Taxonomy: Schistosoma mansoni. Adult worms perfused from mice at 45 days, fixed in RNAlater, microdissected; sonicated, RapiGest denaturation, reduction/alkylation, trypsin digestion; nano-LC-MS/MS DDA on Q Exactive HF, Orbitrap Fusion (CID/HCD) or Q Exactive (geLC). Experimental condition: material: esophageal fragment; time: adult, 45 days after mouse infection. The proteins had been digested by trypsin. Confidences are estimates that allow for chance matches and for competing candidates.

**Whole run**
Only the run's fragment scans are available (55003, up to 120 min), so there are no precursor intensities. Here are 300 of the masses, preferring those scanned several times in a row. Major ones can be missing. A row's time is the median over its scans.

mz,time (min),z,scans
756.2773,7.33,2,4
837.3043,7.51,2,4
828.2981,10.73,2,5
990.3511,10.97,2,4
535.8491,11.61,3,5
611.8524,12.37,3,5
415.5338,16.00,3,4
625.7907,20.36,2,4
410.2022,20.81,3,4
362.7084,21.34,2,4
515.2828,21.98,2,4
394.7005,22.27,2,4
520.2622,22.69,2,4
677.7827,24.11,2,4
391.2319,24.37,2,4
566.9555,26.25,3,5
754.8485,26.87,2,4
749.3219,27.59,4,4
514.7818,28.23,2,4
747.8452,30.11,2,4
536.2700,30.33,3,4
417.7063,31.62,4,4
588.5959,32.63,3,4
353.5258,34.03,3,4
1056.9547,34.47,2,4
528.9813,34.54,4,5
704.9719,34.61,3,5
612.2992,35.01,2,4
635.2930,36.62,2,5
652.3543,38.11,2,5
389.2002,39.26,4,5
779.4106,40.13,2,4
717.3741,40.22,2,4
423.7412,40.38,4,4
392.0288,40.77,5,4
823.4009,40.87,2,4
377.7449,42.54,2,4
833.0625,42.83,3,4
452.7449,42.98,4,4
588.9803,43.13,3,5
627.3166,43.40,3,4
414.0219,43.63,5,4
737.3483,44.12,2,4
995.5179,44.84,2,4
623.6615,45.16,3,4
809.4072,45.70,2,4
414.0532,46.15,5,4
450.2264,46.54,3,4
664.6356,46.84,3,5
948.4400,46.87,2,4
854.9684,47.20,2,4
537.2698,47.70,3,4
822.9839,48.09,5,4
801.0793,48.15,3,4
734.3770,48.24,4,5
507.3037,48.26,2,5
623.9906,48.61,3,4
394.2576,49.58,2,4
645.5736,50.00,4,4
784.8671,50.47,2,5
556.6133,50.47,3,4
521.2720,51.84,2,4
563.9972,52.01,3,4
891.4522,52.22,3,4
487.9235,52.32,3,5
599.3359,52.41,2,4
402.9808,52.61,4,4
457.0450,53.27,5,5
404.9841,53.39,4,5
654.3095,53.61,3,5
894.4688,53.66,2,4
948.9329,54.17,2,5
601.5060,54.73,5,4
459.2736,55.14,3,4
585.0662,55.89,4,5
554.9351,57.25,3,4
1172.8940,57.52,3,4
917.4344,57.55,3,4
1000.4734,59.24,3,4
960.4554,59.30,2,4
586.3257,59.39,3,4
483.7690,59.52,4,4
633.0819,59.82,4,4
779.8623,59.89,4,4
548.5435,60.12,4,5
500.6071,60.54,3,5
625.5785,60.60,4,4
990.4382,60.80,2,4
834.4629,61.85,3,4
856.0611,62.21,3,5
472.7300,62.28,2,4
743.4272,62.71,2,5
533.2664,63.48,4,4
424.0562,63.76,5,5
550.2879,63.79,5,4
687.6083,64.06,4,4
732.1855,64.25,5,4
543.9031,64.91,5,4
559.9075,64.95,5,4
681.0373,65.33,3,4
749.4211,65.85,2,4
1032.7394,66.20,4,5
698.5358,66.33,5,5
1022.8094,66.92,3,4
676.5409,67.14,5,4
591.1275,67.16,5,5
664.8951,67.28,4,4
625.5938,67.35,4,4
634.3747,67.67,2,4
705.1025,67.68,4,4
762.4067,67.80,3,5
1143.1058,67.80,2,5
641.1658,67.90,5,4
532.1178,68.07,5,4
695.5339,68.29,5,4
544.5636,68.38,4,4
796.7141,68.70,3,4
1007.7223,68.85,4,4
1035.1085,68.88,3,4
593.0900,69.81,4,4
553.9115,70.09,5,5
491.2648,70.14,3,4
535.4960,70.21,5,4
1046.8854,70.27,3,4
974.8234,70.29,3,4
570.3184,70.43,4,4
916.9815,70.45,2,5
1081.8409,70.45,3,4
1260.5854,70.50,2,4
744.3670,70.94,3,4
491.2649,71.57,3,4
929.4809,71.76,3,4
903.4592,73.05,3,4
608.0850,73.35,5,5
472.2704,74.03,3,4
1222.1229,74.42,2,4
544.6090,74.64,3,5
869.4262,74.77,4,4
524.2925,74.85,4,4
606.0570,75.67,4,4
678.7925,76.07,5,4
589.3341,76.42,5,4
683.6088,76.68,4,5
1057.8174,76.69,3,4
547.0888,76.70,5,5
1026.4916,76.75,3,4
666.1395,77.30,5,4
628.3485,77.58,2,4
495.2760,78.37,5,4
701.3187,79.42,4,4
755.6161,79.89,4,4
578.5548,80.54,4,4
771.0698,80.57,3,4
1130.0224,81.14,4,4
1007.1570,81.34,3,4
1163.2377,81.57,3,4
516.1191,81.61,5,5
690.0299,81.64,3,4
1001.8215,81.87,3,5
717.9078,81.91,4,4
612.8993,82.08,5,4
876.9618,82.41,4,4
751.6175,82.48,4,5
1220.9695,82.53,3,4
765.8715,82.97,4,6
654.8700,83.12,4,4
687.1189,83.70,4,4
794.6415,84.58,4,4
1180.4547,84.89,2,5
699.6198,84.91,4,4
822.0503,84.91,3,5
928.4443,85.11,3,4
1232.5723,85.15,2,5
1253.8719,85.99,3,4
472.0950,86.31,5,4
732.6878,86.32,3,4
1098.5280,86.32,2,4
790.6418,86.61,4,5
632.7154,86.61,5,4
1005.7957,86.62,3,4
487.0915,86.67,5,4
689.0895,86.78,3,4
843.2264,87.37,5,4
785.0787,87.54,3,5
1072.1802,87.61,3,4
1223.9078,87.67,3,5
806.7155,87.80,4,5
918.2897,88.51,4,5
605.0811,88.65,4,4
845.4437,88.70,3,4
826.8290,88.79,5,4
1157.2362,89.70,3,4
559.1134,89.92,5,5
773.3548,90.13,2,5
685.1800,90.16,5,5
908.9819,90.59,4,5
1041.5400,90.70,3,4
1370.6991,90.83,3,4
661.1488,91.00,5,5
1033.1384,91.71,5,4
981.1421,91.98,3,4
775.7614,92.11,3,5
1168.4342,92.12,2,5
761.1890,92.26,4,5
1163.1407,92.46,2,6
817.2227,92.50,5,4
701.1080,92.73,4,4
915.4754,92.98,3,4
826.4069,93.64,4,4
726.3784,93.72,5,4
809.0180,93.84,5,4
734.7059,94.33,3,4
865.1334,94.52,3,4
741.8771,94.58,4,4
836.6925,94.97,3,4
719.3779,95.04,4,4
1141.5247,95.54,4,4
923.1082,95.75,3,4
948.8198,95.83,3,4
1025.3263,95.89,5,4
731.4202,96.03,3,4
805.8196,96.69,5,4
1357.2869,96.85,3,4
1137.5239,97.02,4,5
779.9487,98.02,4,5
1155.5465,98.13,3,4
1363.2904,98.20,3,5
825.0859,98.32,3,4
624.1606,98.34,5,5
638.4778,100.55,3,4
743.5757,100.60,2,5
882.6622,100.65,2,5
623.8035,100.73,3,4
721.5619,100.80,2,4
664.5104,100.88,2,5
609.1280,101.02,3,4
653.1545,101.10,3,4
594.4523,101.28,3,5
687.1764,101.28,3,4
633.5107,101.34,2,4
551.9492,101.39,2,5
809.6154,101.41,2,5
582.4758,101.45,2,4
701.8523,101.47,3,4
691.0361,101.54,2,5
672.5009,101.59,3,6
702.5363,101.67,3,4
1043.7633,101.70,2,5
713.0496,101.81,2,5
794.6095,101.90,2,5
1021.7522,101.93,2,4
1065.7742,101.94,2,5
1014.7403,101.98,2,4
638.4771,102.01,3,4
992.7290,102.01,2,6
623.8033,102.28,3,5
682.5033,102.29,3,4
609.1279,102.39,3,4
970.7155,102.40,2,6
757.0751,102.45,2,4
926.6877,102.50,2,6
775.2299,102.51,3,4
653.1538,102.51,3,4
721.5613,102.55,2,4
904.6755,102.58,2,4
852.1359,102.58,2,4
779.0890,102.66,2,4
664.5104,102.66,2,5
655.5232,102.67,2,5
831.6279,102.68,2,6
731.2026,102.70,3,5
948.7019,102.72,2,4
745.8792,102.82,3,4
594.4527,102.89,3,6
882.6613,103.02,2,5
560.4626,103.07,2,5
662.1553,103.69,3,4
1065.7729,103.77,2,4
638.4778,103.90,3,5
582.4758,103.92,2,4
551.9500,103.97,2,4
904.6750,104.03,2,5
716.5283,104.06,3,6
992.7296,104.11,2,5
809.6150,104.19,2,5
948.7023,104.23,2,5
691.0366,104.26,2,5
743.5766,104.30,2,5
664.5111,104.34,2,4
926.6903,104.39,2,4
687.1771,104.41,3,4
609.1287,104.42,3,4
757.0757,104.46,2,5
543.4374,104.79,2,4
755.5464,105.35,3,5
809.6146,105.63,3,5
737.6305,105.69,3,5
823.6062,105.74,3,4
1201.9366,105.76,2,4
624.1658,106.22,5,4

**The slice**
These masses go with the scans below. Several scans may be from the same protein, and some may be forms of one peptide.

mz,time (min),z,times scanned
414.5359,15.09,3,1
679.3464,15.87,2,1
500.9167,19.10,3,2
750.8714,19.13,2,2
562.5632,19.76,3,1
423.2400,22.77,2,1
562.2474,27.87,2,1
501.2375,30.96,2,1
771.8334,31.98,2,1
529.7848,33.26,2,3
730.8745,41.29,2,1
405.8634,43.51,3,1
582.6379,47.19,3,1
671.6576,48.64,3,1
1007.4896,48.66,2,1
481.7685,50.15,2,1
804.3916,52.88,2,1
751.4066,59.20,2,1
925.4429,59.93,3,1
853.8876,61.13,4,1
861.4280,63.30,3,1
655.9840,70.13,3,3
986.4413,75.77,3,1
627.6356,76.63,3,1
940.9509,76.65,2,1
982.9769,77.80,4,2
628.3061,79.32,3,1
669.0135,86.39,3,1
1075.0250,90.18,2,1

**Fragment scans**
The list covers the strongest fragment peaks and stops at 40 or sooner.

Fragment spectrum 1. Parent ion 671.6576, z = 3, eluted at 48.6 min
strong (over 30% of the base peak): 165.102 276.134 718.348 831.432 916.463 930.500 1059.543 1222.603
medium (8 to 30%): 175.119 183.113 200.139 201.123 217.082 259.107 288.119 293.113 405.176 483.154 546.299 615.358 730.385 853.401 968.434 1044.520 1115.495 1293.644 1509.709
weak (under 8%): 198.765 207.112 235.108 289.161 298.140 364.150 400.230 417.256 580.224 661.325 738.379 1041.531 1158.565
Peak identities:
175.119 y1
207.112 internal AY-CO
217.082 internal SE
235.108 internal AY
259.107 b2-NH3
276.134 b2
288.119 internal SEA
293.113 internal YE
364.150 internal EAY
400.230 y3-NH3
405.176 b3
417.256 y3
546.299 y4
661.325 y5
718.348 y6
831.432 y7
930.500 y8
1041.531 y9-H2O
1059.543 y9
1222.603 y10
1293.644 y11
1509.709 y13
Best match: FQEVSEAYEVLGDENKR
Confidence: 99%

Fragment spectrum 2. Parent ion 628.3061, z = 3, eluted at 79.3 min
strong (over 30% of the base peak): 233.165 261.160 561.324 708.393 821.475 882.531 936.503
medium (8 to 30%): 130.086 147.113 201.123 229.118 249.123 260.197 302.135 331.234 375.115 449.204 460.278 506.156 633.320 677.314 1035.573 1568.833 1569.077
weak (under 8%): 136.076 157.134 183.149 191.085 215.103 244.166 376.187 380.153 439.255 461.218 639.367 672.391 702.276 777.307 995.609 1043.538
Peak identities:
130.086 y1-NH3
147.113 y1
191.085 a2
201.123 internal DL-CO
215.103 internal VD
229.118 internal DL
233.165 internal LF-CO
249.123 internal FT
260.197 y2
261.160 internal LF
302.135 internal TEA
331.234 y3
375.115 internal SDGD
376.187 internal DLF
449.204 internal FTEA
460.278 y4
506.156 b5
561.324 y5
702.276 b7-H2O
708.393 y6
777.307 b8
821.475 y7
936.503 y8
1035.573 y9
Best match: MSDGDLTGAVDLFTEAIK
Confidence: 99%

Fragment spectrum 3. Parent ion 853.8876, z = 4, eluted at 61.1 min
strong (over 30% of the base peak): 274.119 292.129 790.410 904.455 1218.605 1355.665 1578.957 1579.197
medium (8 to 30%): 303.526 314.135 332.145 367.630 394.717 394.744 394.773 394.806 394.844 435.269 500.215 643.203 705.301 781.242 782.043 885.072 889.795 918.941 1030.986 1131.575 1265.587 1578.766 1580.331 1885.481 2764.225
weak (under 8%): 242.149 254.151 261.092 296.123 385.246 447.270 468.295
Peak identities:
274.119 b3-H2O
292.129 b3
435.269 y3
790.410 y6
904.455 y7
1131.575 y9
1218.605 y10
1355.665 y11
Best match: FGSASTQNNFGGGQSHGFEFHSNINPEELFR
Confidence: 60%

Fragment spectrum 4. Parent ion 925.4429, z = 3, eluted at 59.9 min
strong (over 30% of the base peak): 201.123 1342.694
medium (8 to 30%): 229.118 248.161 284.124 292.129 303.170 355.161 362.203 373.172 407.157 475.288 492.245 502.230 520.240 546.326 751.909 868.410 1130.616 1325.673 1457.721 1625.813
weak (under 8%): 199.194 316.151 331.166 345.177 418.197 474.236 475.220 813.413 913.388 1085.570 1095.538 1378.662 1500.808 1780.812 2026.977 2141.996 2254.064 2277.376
Peak identities:
201.123 a2
229.118 b2
248.161 y2
284.124 internal PAD
292.129 internal SGF
316.151 b3
345.177 y3-NH3
355.161 b4-H2O
362.203 y3
373.172 b4
475.288 y4
492.245 a5
502.230 b5-H2O
520.240 b5
546.326 y5
813.413 y15(2+)
1130.616 y10
1325.673 y12-NH3
1342.694 y12
1457.721 y13
1625.813 y15
2026.977 y19
2141.996 y20
Best match: DLSGFIDGTENPADPDERAEVAINTK
Confidence: 99%

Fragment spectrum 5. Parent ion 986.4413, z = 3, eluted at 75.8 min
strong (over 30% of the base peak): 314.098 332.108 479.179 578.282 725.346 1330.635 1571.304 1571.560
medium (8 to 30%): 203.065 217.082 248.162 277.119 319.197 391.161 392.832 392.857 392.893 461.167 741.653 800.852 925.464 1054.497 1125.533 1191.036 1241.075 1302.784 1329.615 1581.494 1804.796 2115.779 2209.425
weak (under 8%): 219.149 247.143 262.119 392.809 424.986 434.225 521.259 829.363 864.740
Peak identities:
203.065 b2
217.082 internal SE
219.149 internal FV-CO
247.143 internal FV
248.162 y2
262.119 internal FN
277.119 internal EF
314.098 b3-H2O
319.197 y3
332.108 b3
391.161 internal FNE
434.225 y4
461.167 b4-H2O
479.179 b4
521.259 y5
578.282 y6
725.346 y7
925.464 y9
1054.497 y10
1125.533 y11
1329.615 y13
Best match: DSEFVFNEWSSGDKGFAESIFGSDATK
Confidence: 99%

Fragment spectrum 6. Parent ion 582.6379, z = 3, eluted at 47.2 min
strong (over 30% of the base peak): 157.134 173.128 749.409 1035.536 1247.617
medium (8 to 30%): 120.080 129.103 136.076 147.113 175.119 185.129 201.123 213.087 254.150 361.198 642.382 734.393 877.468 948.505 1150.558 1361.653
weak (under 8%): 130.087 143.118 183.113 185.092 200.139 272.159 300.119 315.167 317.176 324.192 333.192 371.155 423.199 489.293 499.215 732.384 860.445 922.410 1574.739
Peak identities:
136.076 Y immonium
157.134 a2
173.128 internal IS-CO
175.119 y1
183.113 internal IS-H2O
185.092 internal PD-CO
185.129 b2
201.123 internal IS
213.087 internal PD
254.150 b3-H2O
272.159 b3
300.119 internal PDS
315.167 internal SLN
361.198 y2
371.155 internal PDSA
489.293 y3
499.215 internal PDSAQ
732.384 y5-NH3
749.409 y5
860.445 y6-NH3
877.468 y6
948.505 y7
1035.536 y8
1150.558 y9
1247.617 y10
1361.653 y11
Best match: AISLNPDSAQPYKWR
Confidence: 99%

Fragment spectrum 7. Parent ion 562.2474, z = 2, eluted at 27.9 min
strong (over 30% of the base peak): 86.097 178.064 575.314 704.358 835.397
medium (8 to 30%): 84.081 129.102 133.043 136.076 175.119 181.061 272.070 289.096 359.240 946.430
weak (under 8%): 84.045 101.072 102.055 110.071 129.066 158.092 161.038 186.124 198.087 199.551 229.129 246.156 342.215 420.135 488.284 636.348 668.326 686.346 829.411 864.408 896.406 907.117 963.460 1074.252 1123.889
Peak identities:
84.045 E-H2O immonium
86.097 L/I immonium
101.072 Q immonium
102.055 E immonium
133.043 a1
158.092 y1-NH3
175.119 y1
229.129 y2-NH3
246.156 y2
272.070 b2-NH3
289.096 b2
342.215 y3-NH3
359.240 y3
420.135 b3
488.284 y4
575.314 y5
686.346 y6-H2O
704.358 y6
835.397 y7
946.430 y8-NH3
963.460 y8
Best match: C(cam)QMESEIAR
Confidence: 99%

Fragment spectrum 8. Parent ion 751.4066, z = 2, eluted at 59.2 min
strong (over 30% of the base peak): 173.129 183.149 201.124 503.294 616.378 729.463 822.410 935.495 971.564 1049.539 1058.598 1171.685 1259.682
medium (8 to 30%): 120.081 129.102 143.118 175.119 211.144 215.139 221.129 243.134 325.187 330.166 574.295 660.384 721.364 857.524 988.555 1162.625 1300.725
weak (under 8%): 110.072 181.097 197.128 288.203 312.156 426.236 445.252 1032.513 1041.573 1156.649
Peak identities:
120.081 F immonium
175.119 y1
215.139 a2
243.134 b2
325.187 internal PIN
445.252 y4
574.295 y5
721.364 y6
822.410 y7
935.495 y8
1032.513 y9-NH3
1049.539 y9
1162.625 y10
1259.682 y11
Best match: EIPINLTFEQAAR
Confidence: 99%
Likely interfering peptide: SIELSNQIISQLR/2 at m/z 750.92, with b2 201.124, y2 288.203, b3 330.166, y4 503.294, y5 616.378, y6 729.463, y7 857.524, y8 971.564, y9 1058.598, y10 1171.685, y11 1300.725

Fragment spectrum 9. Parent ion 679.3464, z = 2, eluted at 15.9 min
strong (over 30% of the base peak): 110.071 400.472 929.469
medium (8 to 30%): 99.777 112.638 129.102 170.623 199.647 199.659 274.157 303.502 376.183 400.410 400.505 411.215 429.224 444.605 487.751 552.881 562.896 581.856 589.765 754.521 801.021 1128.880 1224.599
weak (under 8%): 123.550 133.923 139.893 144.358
Peak identities:
110.071 H immonium
129.102 y1-H2O
274.157 b2-H2O
376.183 y3
411.215 b3-H2O
429.224 b3
929.469 y8
Best match: KYHPDVNKNDK
Confidence: 60%

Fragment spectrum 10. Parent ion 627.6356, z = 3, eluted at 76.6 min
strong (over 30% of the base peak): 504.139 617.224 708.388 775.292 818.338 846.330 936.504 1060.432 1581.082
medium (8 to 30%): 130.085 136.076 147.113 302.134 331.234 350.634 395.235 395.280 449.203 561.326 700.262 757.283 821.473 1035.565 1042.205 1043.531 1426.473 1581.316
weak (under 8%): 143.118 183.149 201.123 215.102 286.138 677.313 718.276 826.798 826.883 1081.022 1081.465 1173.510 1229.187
Peak identities:
130.085 y1-NH3
147.113 y1
215.102 internal VD
286.138 internal GDL
302.134 internal TEA
331.234 y3
449.203 internal FTEA
504.139 b5
561.326 y5
617.224 b6
700.262 b7-H2O
708.388 y6
718.276 b7
757.283 b8-H2O
775.292 b8
818.338 a9
821.473 y7
846.330 b9
936.504 y8
1035.565 y9
1060.432 b11
1173.510 b12
Best match: M(ox)S(-h2o)DGDLTGAVDLFTEAIK
Confidence: 30%
Alternatives: M(ox)SDGD(-h2o)LTGAVDLFTEAIK (confidence 25%); M(ox)SD(-h2o)GDLTGAVDLFTEAIK (confidence 25%)

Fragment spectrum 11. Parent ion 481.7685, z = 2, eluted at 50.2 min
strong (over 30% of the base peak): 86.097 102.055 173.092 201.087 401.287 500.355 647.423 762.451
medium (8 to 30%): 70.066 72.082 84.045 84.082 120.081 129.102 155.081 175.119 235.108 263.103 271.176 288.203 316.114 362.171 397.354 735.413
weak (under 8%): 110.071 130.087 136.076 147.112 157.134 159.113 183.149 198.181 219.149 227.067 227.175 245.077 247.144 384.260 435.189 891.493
Peak identities:
72.082 V immonium
84.045 E-H2O immonium
86.097 L/I immonium
102.055 E immonium
120.081 F immonium
173.092 a2
175.119 y1
201.087 b2
219.149 internal FV-CO
227.067 internal ED-H2O
227.175 internal IL
235.108 internal DF-CO
245.077 internal ED
247.144 internal FV
263.103 internal DF
271.176 y2-NH3
288.203 y2
316.114 b3
362.171 internal DFV
384.260 y3-NH3
401.287 y3
500.355 y4
647.423 y5
762.451 y6
891.493 y7
Best match: AEDFVILR
Confidence: 99%

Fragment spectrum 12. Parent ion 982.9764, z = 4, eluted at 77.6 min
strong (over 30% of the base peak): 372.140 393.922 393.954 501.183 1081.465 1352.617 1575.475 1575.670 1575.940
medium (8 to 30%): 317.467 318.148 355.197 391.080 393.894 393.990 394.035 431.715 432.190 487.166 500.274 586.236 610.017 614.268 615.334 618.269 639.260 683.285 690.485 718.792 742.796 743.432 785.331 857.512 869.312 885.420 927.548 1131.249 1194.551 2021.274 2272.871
Peak identities:
318.148 b3
355.197 y3-H2O
432.190 b4
615.334 y5
618.269 b5
743.432 y6
927.548 y8
Best match: M(ox)IGNWEAAYQDLQTSLKLDYTDDANEAIKEIEPK
Confidence: 60%

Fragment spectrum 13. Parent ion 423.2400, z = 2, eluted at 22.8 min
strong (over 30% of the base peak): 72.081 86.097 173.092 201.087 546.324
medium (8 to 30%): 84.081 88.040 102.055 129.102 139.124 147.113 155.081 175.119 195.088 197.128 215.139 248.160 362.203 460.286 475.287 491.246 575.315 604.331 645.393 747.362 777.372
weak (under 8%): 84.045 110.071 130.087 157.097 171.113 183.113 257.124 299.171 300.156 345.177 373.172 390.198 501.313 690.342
Against scan 4, the neutral mass is about 1928.84 Da lighter. Shared peaks include scan 4's y2, y3, y4 and y5.
Peak identities:
72.081 V immonium
84.045 E-H2O immonium
84.081 K-NH3 immonium
86.097 L/I immonium
102.055 E immonium
129.102 y1-H2O
130.087 y1-NH3
147.113 y1
171.113 internal VA
173.092 a2
201.087 b2
248.160 y2
299.171 internal AIN
300.156 b3
345.177 y3-NH3
362.203 y3
475.287 y4
546.324 y5
645.393 y6
Best match: AEVAINTK
Confidence: 99%
Likely interfering peptide: VGDDATLR/2 at m/z 423.72, with b2 157.097, y1 175.119, y4 460.286, y5 575.315, y6 690.342, y7 747.362

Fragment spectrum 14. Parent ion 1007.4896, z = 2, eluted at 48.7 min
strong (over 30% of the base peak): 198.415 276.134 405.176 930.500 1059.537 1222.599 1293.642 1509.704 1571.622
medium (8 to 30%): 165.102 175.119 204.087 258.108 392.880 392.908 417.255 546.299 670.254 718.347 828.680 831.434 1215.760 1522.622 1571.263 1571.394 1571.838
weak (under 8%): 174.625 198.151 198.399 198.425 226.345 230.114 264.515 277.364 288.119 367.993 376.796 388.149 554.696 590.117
Peak identities:
175.119 y1
230.114 internal QE-CO
258.108 internal QE
276.134 b2
288.119 internal SEA
388.149 b3-NH3
405.176 b3
417.255 y3
546.299 y4
718.347 y6
831.434 y7
930.500 y8
1059.537 y9
1222.599 y10
1293.642 y11
1509.704 y13
Best match: FQEVSEAYEVLGDENKR isolated at M+1
Confidence: 90%

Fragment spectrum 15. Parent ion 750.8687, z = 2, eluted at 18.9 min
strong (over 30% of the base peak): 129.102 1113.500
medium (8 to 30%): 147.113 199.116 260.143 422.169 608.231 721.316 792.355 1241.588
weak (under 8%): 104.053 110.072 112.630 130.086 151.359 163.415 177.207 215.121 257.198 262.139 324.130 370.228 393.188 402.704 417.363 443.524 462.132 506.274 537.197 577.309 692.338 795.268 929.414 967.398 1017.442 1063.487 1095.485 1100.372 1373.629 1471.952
Peak identities:
104.053 M immonium
110.072 H immonium
129.102 y1-H2O
130.086 y1-NH3
147.113 y1
257.198 internal KK
260.143 b2
262.139 y2
370.228 b3-H2O
393.188 internal PSHA
422.169 y3
462.132 internal ADC(cam)D
506.274 internal PSHAI
537.197 y4
577.309 internal PSHAIA
608.231 y5
721.316 y6
792.355 y7
929.414 y8
1095.485 y10-H2O
1113.500 y10
1241.588 y11
Best match: MKKPSHAIADC(cam)DK
Confidence: 99%

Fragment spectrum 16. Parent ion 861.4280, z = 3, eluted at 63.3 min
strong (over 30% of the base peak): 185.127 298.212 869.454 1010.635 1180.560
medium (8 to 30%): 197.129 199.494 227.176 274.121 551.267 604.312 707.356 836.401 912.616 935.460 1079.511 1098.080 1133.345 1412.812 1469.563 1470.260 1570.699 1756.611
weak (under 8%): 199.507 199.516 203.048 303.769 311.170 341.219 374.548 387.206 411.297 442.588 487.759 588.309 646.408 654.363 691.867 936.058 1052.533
Peak identities:
185.127 b2
298.212 b3
411.297 b4
551.267 y5
707.356 y7
836.401 y8
935.460 y9
1079.511 y11
1180.560 y12
Best match: ALLLAYAETENNVTGSVEGVTSTDK
Confidence: 90%

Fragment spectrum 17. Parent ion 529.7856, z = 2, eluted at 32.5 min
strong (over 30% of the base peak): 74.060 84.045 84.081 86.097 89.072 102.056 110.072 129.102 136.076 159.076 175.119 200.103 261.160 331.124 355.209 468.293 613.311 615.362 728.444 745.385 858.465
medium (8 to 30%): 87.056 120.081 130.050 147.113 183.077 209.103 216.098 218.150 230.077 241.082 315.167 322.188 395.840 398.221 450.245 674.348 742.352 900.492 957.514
Peak identities:
74.060 a1
84.081 K-NH3 immonium
86.097 L/I immonium
110.072 H immonium
120.081 F immonium
129.102 y1-H2O
147.113 y1
159.076 b2
209.103 internal HA
216.098 b3
218.150 y2
230.077 internal GGD
261.160 internal IF
322.188 internal IHA
331.124 b4
355.209 y3
398.221 internal FIH
468.293 y4
615.362 y5
728.444 y6
900.492 y8
957.514 y9
Best match: TGGDIFIHAK
Confidence: 99%

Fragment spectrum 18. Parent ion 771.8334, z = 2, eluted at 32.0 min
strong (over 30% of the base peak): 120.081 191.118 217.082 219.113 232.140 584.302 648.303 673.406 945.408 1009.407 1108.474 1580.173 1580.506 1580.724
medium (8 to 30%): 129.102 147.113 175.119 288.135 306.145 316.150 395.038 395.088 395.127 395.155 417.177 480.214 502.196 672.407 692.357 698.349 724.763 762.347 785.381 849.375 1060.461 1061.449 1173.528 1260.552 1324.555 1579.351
Peak identities:
120.081 F immonium
129.102 y1-H2O
147.113 y1
191.118 a2
217.082 internal SE
219.113 b2
288.135 b3-H2O
306.145 b3
316.150 internal SEV
417.177 b4-H2O
480.214 y4
502.196 internal PAAM(ox)D
584.302 y6-CH4SO
648.303 y6
698.349 y7-CH4SO
762.347 y7
785.381 y8-CH4SO
849.375 y8
945.408 y9-CH4SO
1009.407 y9
1108.474 y10
1173.528 y11-CH4SO
1260.552 y12-CH4SO
1324.555 y12
Best match: AFSEVC(cam)SNPAAM(ox)DK
Confidence: 99%

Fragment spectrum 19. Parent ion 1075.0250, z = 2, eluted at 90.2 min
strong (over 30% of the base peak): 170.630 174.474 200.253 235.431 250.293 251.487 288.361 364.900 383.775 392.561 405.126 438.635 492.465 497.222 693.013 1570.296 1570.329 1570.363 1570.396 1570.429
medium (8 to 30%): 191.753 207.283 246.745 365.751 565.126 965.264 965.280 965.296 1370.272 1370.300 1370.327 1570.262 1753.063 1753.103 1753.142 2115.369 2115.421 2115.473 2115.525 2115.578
Peak identities: no assignments
Best match: no confident match

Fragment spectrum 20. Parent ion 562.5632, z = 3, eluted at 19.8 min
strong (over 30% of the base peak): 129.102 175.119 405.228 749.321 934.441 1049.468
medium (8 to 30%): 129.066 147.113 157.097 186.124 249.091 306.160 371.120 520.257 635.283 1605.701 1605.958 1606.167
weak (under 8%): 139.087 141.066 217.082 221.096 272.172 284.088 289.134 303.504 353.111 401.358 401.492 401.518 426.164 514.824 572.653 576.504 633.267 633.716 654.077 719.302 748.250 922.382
Peak identities:
175.119 y1
186.124 internal GK
217.082 internal SE
221.096 a2
249.091 b2
289.134 y2-NH3
306.160 y2
405.228 y3
520.257 y4
633.267 y11(2+)
635.283 y5
719.302 y13(2+)
749.321 y6
934.441 y8
1049.468 y9
Best match: M(ox)TGDSEDGKNDDVMR
Confidence: 99%

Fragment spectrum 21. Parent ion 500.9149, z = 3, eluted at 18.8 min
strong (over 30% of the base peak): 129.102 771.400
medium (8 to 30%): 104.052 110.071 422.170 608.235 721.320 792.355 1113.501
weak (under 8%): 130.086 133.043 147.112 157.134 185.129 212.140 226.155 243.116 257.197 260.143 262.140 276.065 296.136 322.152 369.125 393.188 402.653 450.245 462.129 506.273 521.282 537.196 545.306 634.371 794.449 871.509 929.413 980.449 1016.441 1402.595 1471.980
Same neutral mass as scan 15, at another charge and at about the same time. Recurring here: that scan's y2, y3, y4, y5, y6, y7, y8 and y10.
Peak identities:
104.052 M immonium
110.071 H immonium
129.102 y1-H2O
130.086 y1-NH3
133.043 C(cam) immonium
147.112 y1
157.134 internal AI-CO
185.129 internal AI
226.155 internal KP
243.116 b2-NH3
257.197 internal KK
260.143 b2
262.140 y2
276.065 internal DC(cam)
296.136 internal SHA
322.152 internal PSH
393.188 internal PSHA
422.170 y3
450.245 internal KPSH
462.129 internal ADC(cam)D
506.273 internal PSHAI
537.196 y4
608.235 y5
721.320 y6
792.355 y7
929.413 y8
1016.441 y9
1113.501 y10
Best match: MKKPSHAIADC(cam)DK
Confidence: 99%

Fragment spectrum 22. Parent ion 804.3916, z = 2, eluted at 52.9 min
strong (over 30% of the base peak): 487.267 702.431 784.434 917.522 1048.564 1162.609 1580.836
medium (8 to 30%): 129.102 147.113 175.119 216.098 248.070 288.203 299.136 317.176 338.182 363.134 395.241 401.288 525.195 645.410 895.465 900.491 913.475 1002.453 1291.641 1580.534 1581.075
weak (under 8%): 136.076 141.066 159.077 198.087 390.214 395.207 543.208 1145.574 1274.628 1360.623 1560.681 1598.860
Peak identities:
141.066 b2-H2O
159.077 b2
175.119 y1
198.087 b3-H2O
216.098 b3
288.203 y2
299.136 b4-H2O
401.288 y3
543.208 b6-NH3
645.410 y5
702.431 y6
900.491 y8-NH3
917.522 y8
1048.564 y9
1145.574 y10-NH3
1162.609 y10
1274.628 y11-NH3
1291.641 y11
Best match: GTGTENMNTGPFLLR
Confidence: 90%

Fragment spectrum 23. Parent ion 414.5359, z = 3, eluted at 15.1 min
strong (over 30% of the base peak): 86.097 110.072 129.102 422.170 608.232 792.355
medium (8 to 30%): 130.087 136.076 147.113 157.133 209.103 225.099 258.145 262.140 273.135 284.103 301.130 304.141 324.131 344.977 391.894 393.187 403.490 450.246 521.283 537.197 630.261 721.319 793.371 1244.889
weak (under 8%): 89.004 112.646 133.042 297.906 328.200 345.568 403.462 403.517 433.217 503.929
Compared with scan 15, this peptide measures about 259.14 Da lighter. Shared peaks include that scan's y1, y2, y3, y4, y5, y6 and y7.
Peak identities:
86.097 L/I immonium
110.072 H immonium
129.102 y1-H2O
130.087 y1-NH3
133.042 C(cam) immonium
147.113 y1
209.103 internal HA
225.099 internal SH
262.140 y2
393.187 internal PSHA
422.170 y3
433.217 b4-NH3
450.246 b4
521.283 b5
537.197 y4
608.232 y5
721.319 y6
792.355 y7
Best match: KPSHAIADC(cam)DK
Confidence: 99%

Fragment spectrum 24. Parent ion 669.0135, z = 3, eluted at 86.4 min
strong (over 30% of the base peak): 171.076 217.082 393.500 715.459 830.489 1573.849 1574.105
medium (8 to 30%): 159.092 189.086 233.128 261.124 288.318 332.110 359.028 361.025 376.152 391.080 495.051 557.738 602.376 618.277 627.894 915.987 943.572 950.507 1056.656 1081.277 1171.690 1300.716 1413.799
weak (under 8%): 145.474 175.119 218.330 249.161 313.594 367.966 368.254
Peak identities:
159.092 W immonium
189.086 a2
217.082 b2
233.128 internal PY-CO
261.124 internal PY
332.110 b3
376.152 internal DPY
602.376 y4
618.277 internal PYIED
715.459 y5
830.489 y6
943.572 y7
1056.656 y8
1171.690 y9
1300.716 y10
1413.799 y11
Best match: TDDPYIEDLIDIWLRK
Confidence: 99%

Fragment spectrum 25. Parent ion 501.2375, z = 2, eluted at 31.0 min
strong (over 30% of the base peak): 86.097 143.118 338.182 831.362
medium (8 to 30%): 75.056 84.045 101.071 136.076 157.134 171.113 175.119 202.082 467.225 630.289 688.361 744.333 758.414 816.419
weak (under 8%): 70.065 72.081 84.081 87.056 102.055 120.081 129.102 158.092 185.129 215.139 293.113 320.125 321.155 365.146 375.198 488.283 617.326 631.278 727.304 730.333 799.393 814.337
Peak identities:
84.045 E-H2O immonium
86.097 L/I immonium
87.056 N immonium
102.055 E immonium
136.076 Y immonium
143.118 a2
158.092 y1-NH3
171.113 b2
175.119 y1
202.082 internal SN
293.113 internal YE
321.155 y2-NH3
338.182 y2
365.146 internal SNY
467.225 y3
630.289 y4
727.304 y5-NH3
744.333 y5
814.337 y6-NH3
831.362 y6
Best match: GISNYEYR
Confidence: 99%

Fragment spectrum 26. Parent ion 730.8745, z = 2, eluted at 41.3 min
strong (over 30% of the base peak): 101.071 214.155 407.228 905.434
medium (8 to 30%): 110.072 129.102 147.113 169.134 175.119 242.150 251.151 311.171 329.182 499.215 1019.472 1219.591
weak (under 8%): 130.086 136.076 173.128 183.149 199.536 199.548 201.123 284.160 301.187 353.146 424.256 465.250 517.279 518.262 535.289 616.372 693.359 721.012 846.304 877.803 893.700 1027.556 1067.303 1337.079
Peak identities:
101.071 a1
129.102 y1-H2O
130.086 y1-NH3
136.076 Y immonium
147.113 y1
173.128 internal IS-CO
201.123 internal IS
214.155 a2
242.150 b2
301.187 a3
311.171 b3-H2O
329.182 b3
407.228 y3
424.256 b4-H2O
499.215 internal PDSAQ
517.279 y4-H2O
518.262 y4-NH3
535.289 y4
693.359 y6
905.434 y8
1019.472 y9
1219.591 y11
Best match: (cam)-AISLNPDSAQPYK
Confidence: 70%

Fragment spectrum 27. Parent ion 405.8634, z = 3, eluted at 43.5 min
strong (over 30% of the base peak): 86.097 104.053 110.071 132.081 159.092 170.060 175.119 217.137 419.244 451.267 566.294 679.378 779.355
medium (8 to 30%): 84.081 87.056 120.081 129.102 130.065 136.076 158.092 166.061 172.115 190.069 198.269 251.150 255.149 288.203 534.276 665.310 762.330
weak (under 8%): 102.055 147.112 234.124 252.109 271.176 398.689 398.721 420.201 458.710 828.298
Peak identities:
86.097 L/I immonium
87.056 N immonium
104.053 M immonium
110.071 H immonium
158.092 y1-NH3
159.092 W immonium
175.119 y1
251.150 internal IH
252.109 internal HN
271.176 y2-NH3
288.203 y2
419.244 y3
458.710 y7(2+)
534.276 y4
665.310 y5
762.330 y6-NH3
779.355 y6
Best match: WIHNMDMIR
Confidence: 99%

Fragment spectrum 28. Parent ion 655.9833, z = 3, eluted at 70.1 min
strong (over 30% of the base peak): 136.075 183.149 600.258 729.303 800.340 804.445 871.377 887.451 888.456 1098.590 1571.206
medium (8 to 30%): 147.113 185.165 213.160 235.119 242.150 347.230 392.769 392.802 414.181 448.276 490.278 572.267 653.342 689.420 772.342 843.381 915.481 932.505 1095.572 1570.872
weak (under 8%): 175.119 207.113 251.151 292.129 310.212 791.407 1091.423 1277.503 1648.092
Peak identities:
136.075 Y immonium
147.113 y1
242.150 internal LQ
292.129 internal YQ
347.230 y3
414.181 b4-H2O
448.276 y4
600.258 b5-H2O
689.420 y6
729.303 b6
772.342 a7
800.340 b7
804.445 y7
843.381 a8
871.377 b8
915.481 y8-NH3
932.505 y8
1095.572 y9
Best match: M(ox)IGNWE(-h2o)AAYQDLQTSLK
Confidence: 35%

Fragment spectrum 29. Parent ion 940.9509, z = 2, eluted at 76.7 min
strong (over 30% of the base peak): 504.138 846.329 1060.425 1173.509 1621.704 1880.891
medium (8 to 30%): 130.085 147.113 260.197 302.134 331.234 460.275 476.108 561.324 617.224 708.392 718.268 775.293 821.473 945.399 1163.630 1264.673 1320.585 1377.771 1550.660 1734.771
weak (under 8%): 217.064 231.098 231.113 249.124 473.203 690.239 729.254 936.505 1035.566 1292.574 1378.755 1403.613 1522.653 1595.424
Relative to scan 2, this peptide measures about 2.01 Da lighter. Recurring here: that scan's y2, y3, y4, y5, y6, y7, y8 and y9. Shifted by that mass: that scan's b5 to 504.138, b8 to 775.293.
Peak identities:
130.085 y1-NH3
147.113 y1
217.064 b2
231.098 internal TE
231.113 internal FT-H2O
249.124 internal FT
260.197 y2
302.134 internal TEA
331.234 y3
460.275 y4
504.138 b5
561.324 y5
617.224 b6
708.392 y6
718.268 b7
775.293 b8
821.473 y7
846.329 b9
936.505 y8
945.399 b10
1035.566 y9
1060.425 b11
1163.630 y11
1173.509 b12
1264.673 y12
1292.574 a13
1320.585 b13
1377.771 y13
1403.613 b14-H2O
1550.660 b15
1621.704 b16
1734.771 b17
1880.891 prec
Best match: M(ox)S(-h2o)DGDLTGAVDLFTEAIK
Confidence: 55%
Alternatives: M(ox)SDGD(-h2o)LTGAVDLFTEAIK (confidence 15%); M(ox)SD(-h2o)GDLTGAVDLFTEAIK (confidence 15%)

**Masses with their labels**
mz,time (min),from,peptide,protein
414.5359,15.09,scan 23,KPSHAIADC(cam)DK,Putative heat shock protein 70 (Hsp70)-interacting protein (G4VJJ1)
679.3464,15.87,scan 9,KYHPDVNKNDK (uncertain),"DNAj homolog subfamily A member, putative (A0A3Q0KJE9), if the peptide is right"
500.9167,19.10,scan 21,MKKPSHAIADC(cam)DK,Putative heat shock protein 70 (Hsp70)-interacting protein (G4VJJ1)
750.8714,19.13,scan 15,MKKPSHAIADC(cam)DK,Putative heat shock protein 70 (Hsp70)-interacting protein (G4VJJ1)
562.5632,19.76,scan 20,M(ox)TGDSEDGKNDDVMR,Dyp-type peroxidase (A0A5K4F5W5)
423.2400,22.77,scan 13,AEVAINTK,Dyp-type peroxidase (A0A5K4F5W5)
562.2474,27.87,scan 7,C(cam)QMESEIAR,DUF4296 domain-containing protein (A0A3Q0KK58)
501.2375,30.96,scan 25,GISNYEYR,Dyp-type peroxidase (A0A5K4F5W5)
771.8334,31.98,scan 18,AFSEVC(cam)SNPAAM(ox)DK,Putative heat shock protein 70 (Hsp70)-interacting protein (G4VJJ1)
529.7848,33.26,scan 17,TGGDIFIHAK,Dyp-type peroxidase (A0A5K4F5W5)
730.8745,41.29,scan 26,(cam)-AISLNPDSAQPYK (uncertain),"Putative heat shock protein 70 (Hsp70)-interacting protein (G4VJJ1), if the peptide is right"
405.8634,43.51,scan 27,WIHNMDMIR,Dyp-type peroxidase (A0A5K4F5W5)
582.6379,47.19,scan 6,AISLNPDSAQPYKWR,Putative heat shock protein 70 (Hsp70)-interacting protein (G4VJJ1)
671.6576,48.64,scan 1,FQEVSEAYEVLGDENKR,"DNAj homolog subfamily A member, putative (A0A3Q0KJE9)"
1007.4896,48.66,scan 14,FQEVSEAYEVLGDENKR isolated at M+1,"DNAj homolog subfamily A member, putative (A0A3Q0KJE9)"
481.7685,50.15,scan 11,AEDFVILR,Actin-related protein 2/3 complex subunit 4 (A0A5K4FDI4)
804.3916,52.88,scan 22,GTGTENMNTGPFLLR,"DNAj homolog subfamily A member, putative (A0A3Q0KJE9)"
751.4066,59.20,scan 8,EIPINLTFEQAAR,"DNAj homolog subfamily A member, putative (A0A3Q0KJE9)"
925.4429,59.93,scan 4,DLSGFIDGTENPADPDERAEVAINTK,Dyp-type peroxidase (A0A5K4F5W5)
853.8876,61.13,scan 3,FGSASTQNNFGGGQSHGFEFHSNINPEELFR (uncertain),"DNAj homolog subfamily A member, putative (A0A3Q0KJE9), if the peptide is right"
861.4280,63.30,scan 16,ALLLAYAETENNVTGSVEGVTSTDK,"DNAj homolog subfamily A member, putative (A0A3Q0KJE9)"
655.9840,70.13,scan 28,M(ox)IGNWE(-h2o)AAYQDLQTSLK (only a guess),"Putative heat shock protein 70 (Hsp70)-interacting protein (G4VJJ1), if the peptide is right"
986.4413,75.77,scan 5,DSEFVFNEWSSGDKGFAESIFGSDATK,"DNAj homolog subfamily A member, putative (A0A3Q0KJE9)"
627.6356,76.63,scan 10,M(ox)S(-h2o)DGDLTGAVDLFTEAIK (site uncertain),Putative heat shock protein 70 (Hsp70)-interacting protein (G4VJJ1)
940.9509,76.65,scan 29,M(ox)S(-h2o)DGDLTGAVDLFTEAIK (site uncertain),Putative heat shock protein 70 (Hsp70)-interacting protein (G4VJJ1)
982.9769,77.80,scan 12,M(ox)IGNWEAAYQDLQTSLKLDYTDDANEAIKEIEPK (uncertain),"Putative heat shock protein 70 (Hsp70)-interacting protein (G4VJJ1), if the peptide is right"
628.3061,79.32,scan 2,MSDGDLTGAVDLFTEAIK,Putative heat shock protein 70 (Hsp70)-interacting protein (G4VJJ1)
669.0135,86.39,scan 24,TDDPYIEDLIDIWLRK,DUF4296 domain-containing protein (A0A3Q0KK58)
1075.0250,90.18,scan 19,unassigned,-

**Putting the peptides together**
- Scans 1, 5, 8, 14, 16 and 22: 5 peptides of DNAj homolog subfamily A member, putative (A0A3Q0KJE9). These scans cover residues 78-94, 135-174, 210-224 and 379-403 of its 453 residues. Scans 3 and 9 may belong here too.
- Scans 2, 6, 10, 15, 18, 21, 23 and 29: 5 peptides of Putative heat shock protein 70 (Hsp70)-interacting protein (G4VJJ1). These scans cover residues 112-129, 148-175 and 296-309 of its 356 residues. Scans 12, 26 and 28 may belong here too.
- Scans 4, 13, 17, 20, 25 and 27: 6 peptides of Dyp-type peroxidase (A0A5K4F5W5). These scans cover residues 135-142, 154-163, 202-227, 238-246 and 328-342 of its 374 residues.
- Scans 7 and 24: 2 peptides of DUF4296 domain-containing protein (A0A3Q0KK58). These scans cover residues 30-38 and 49-64 of its 83 residues.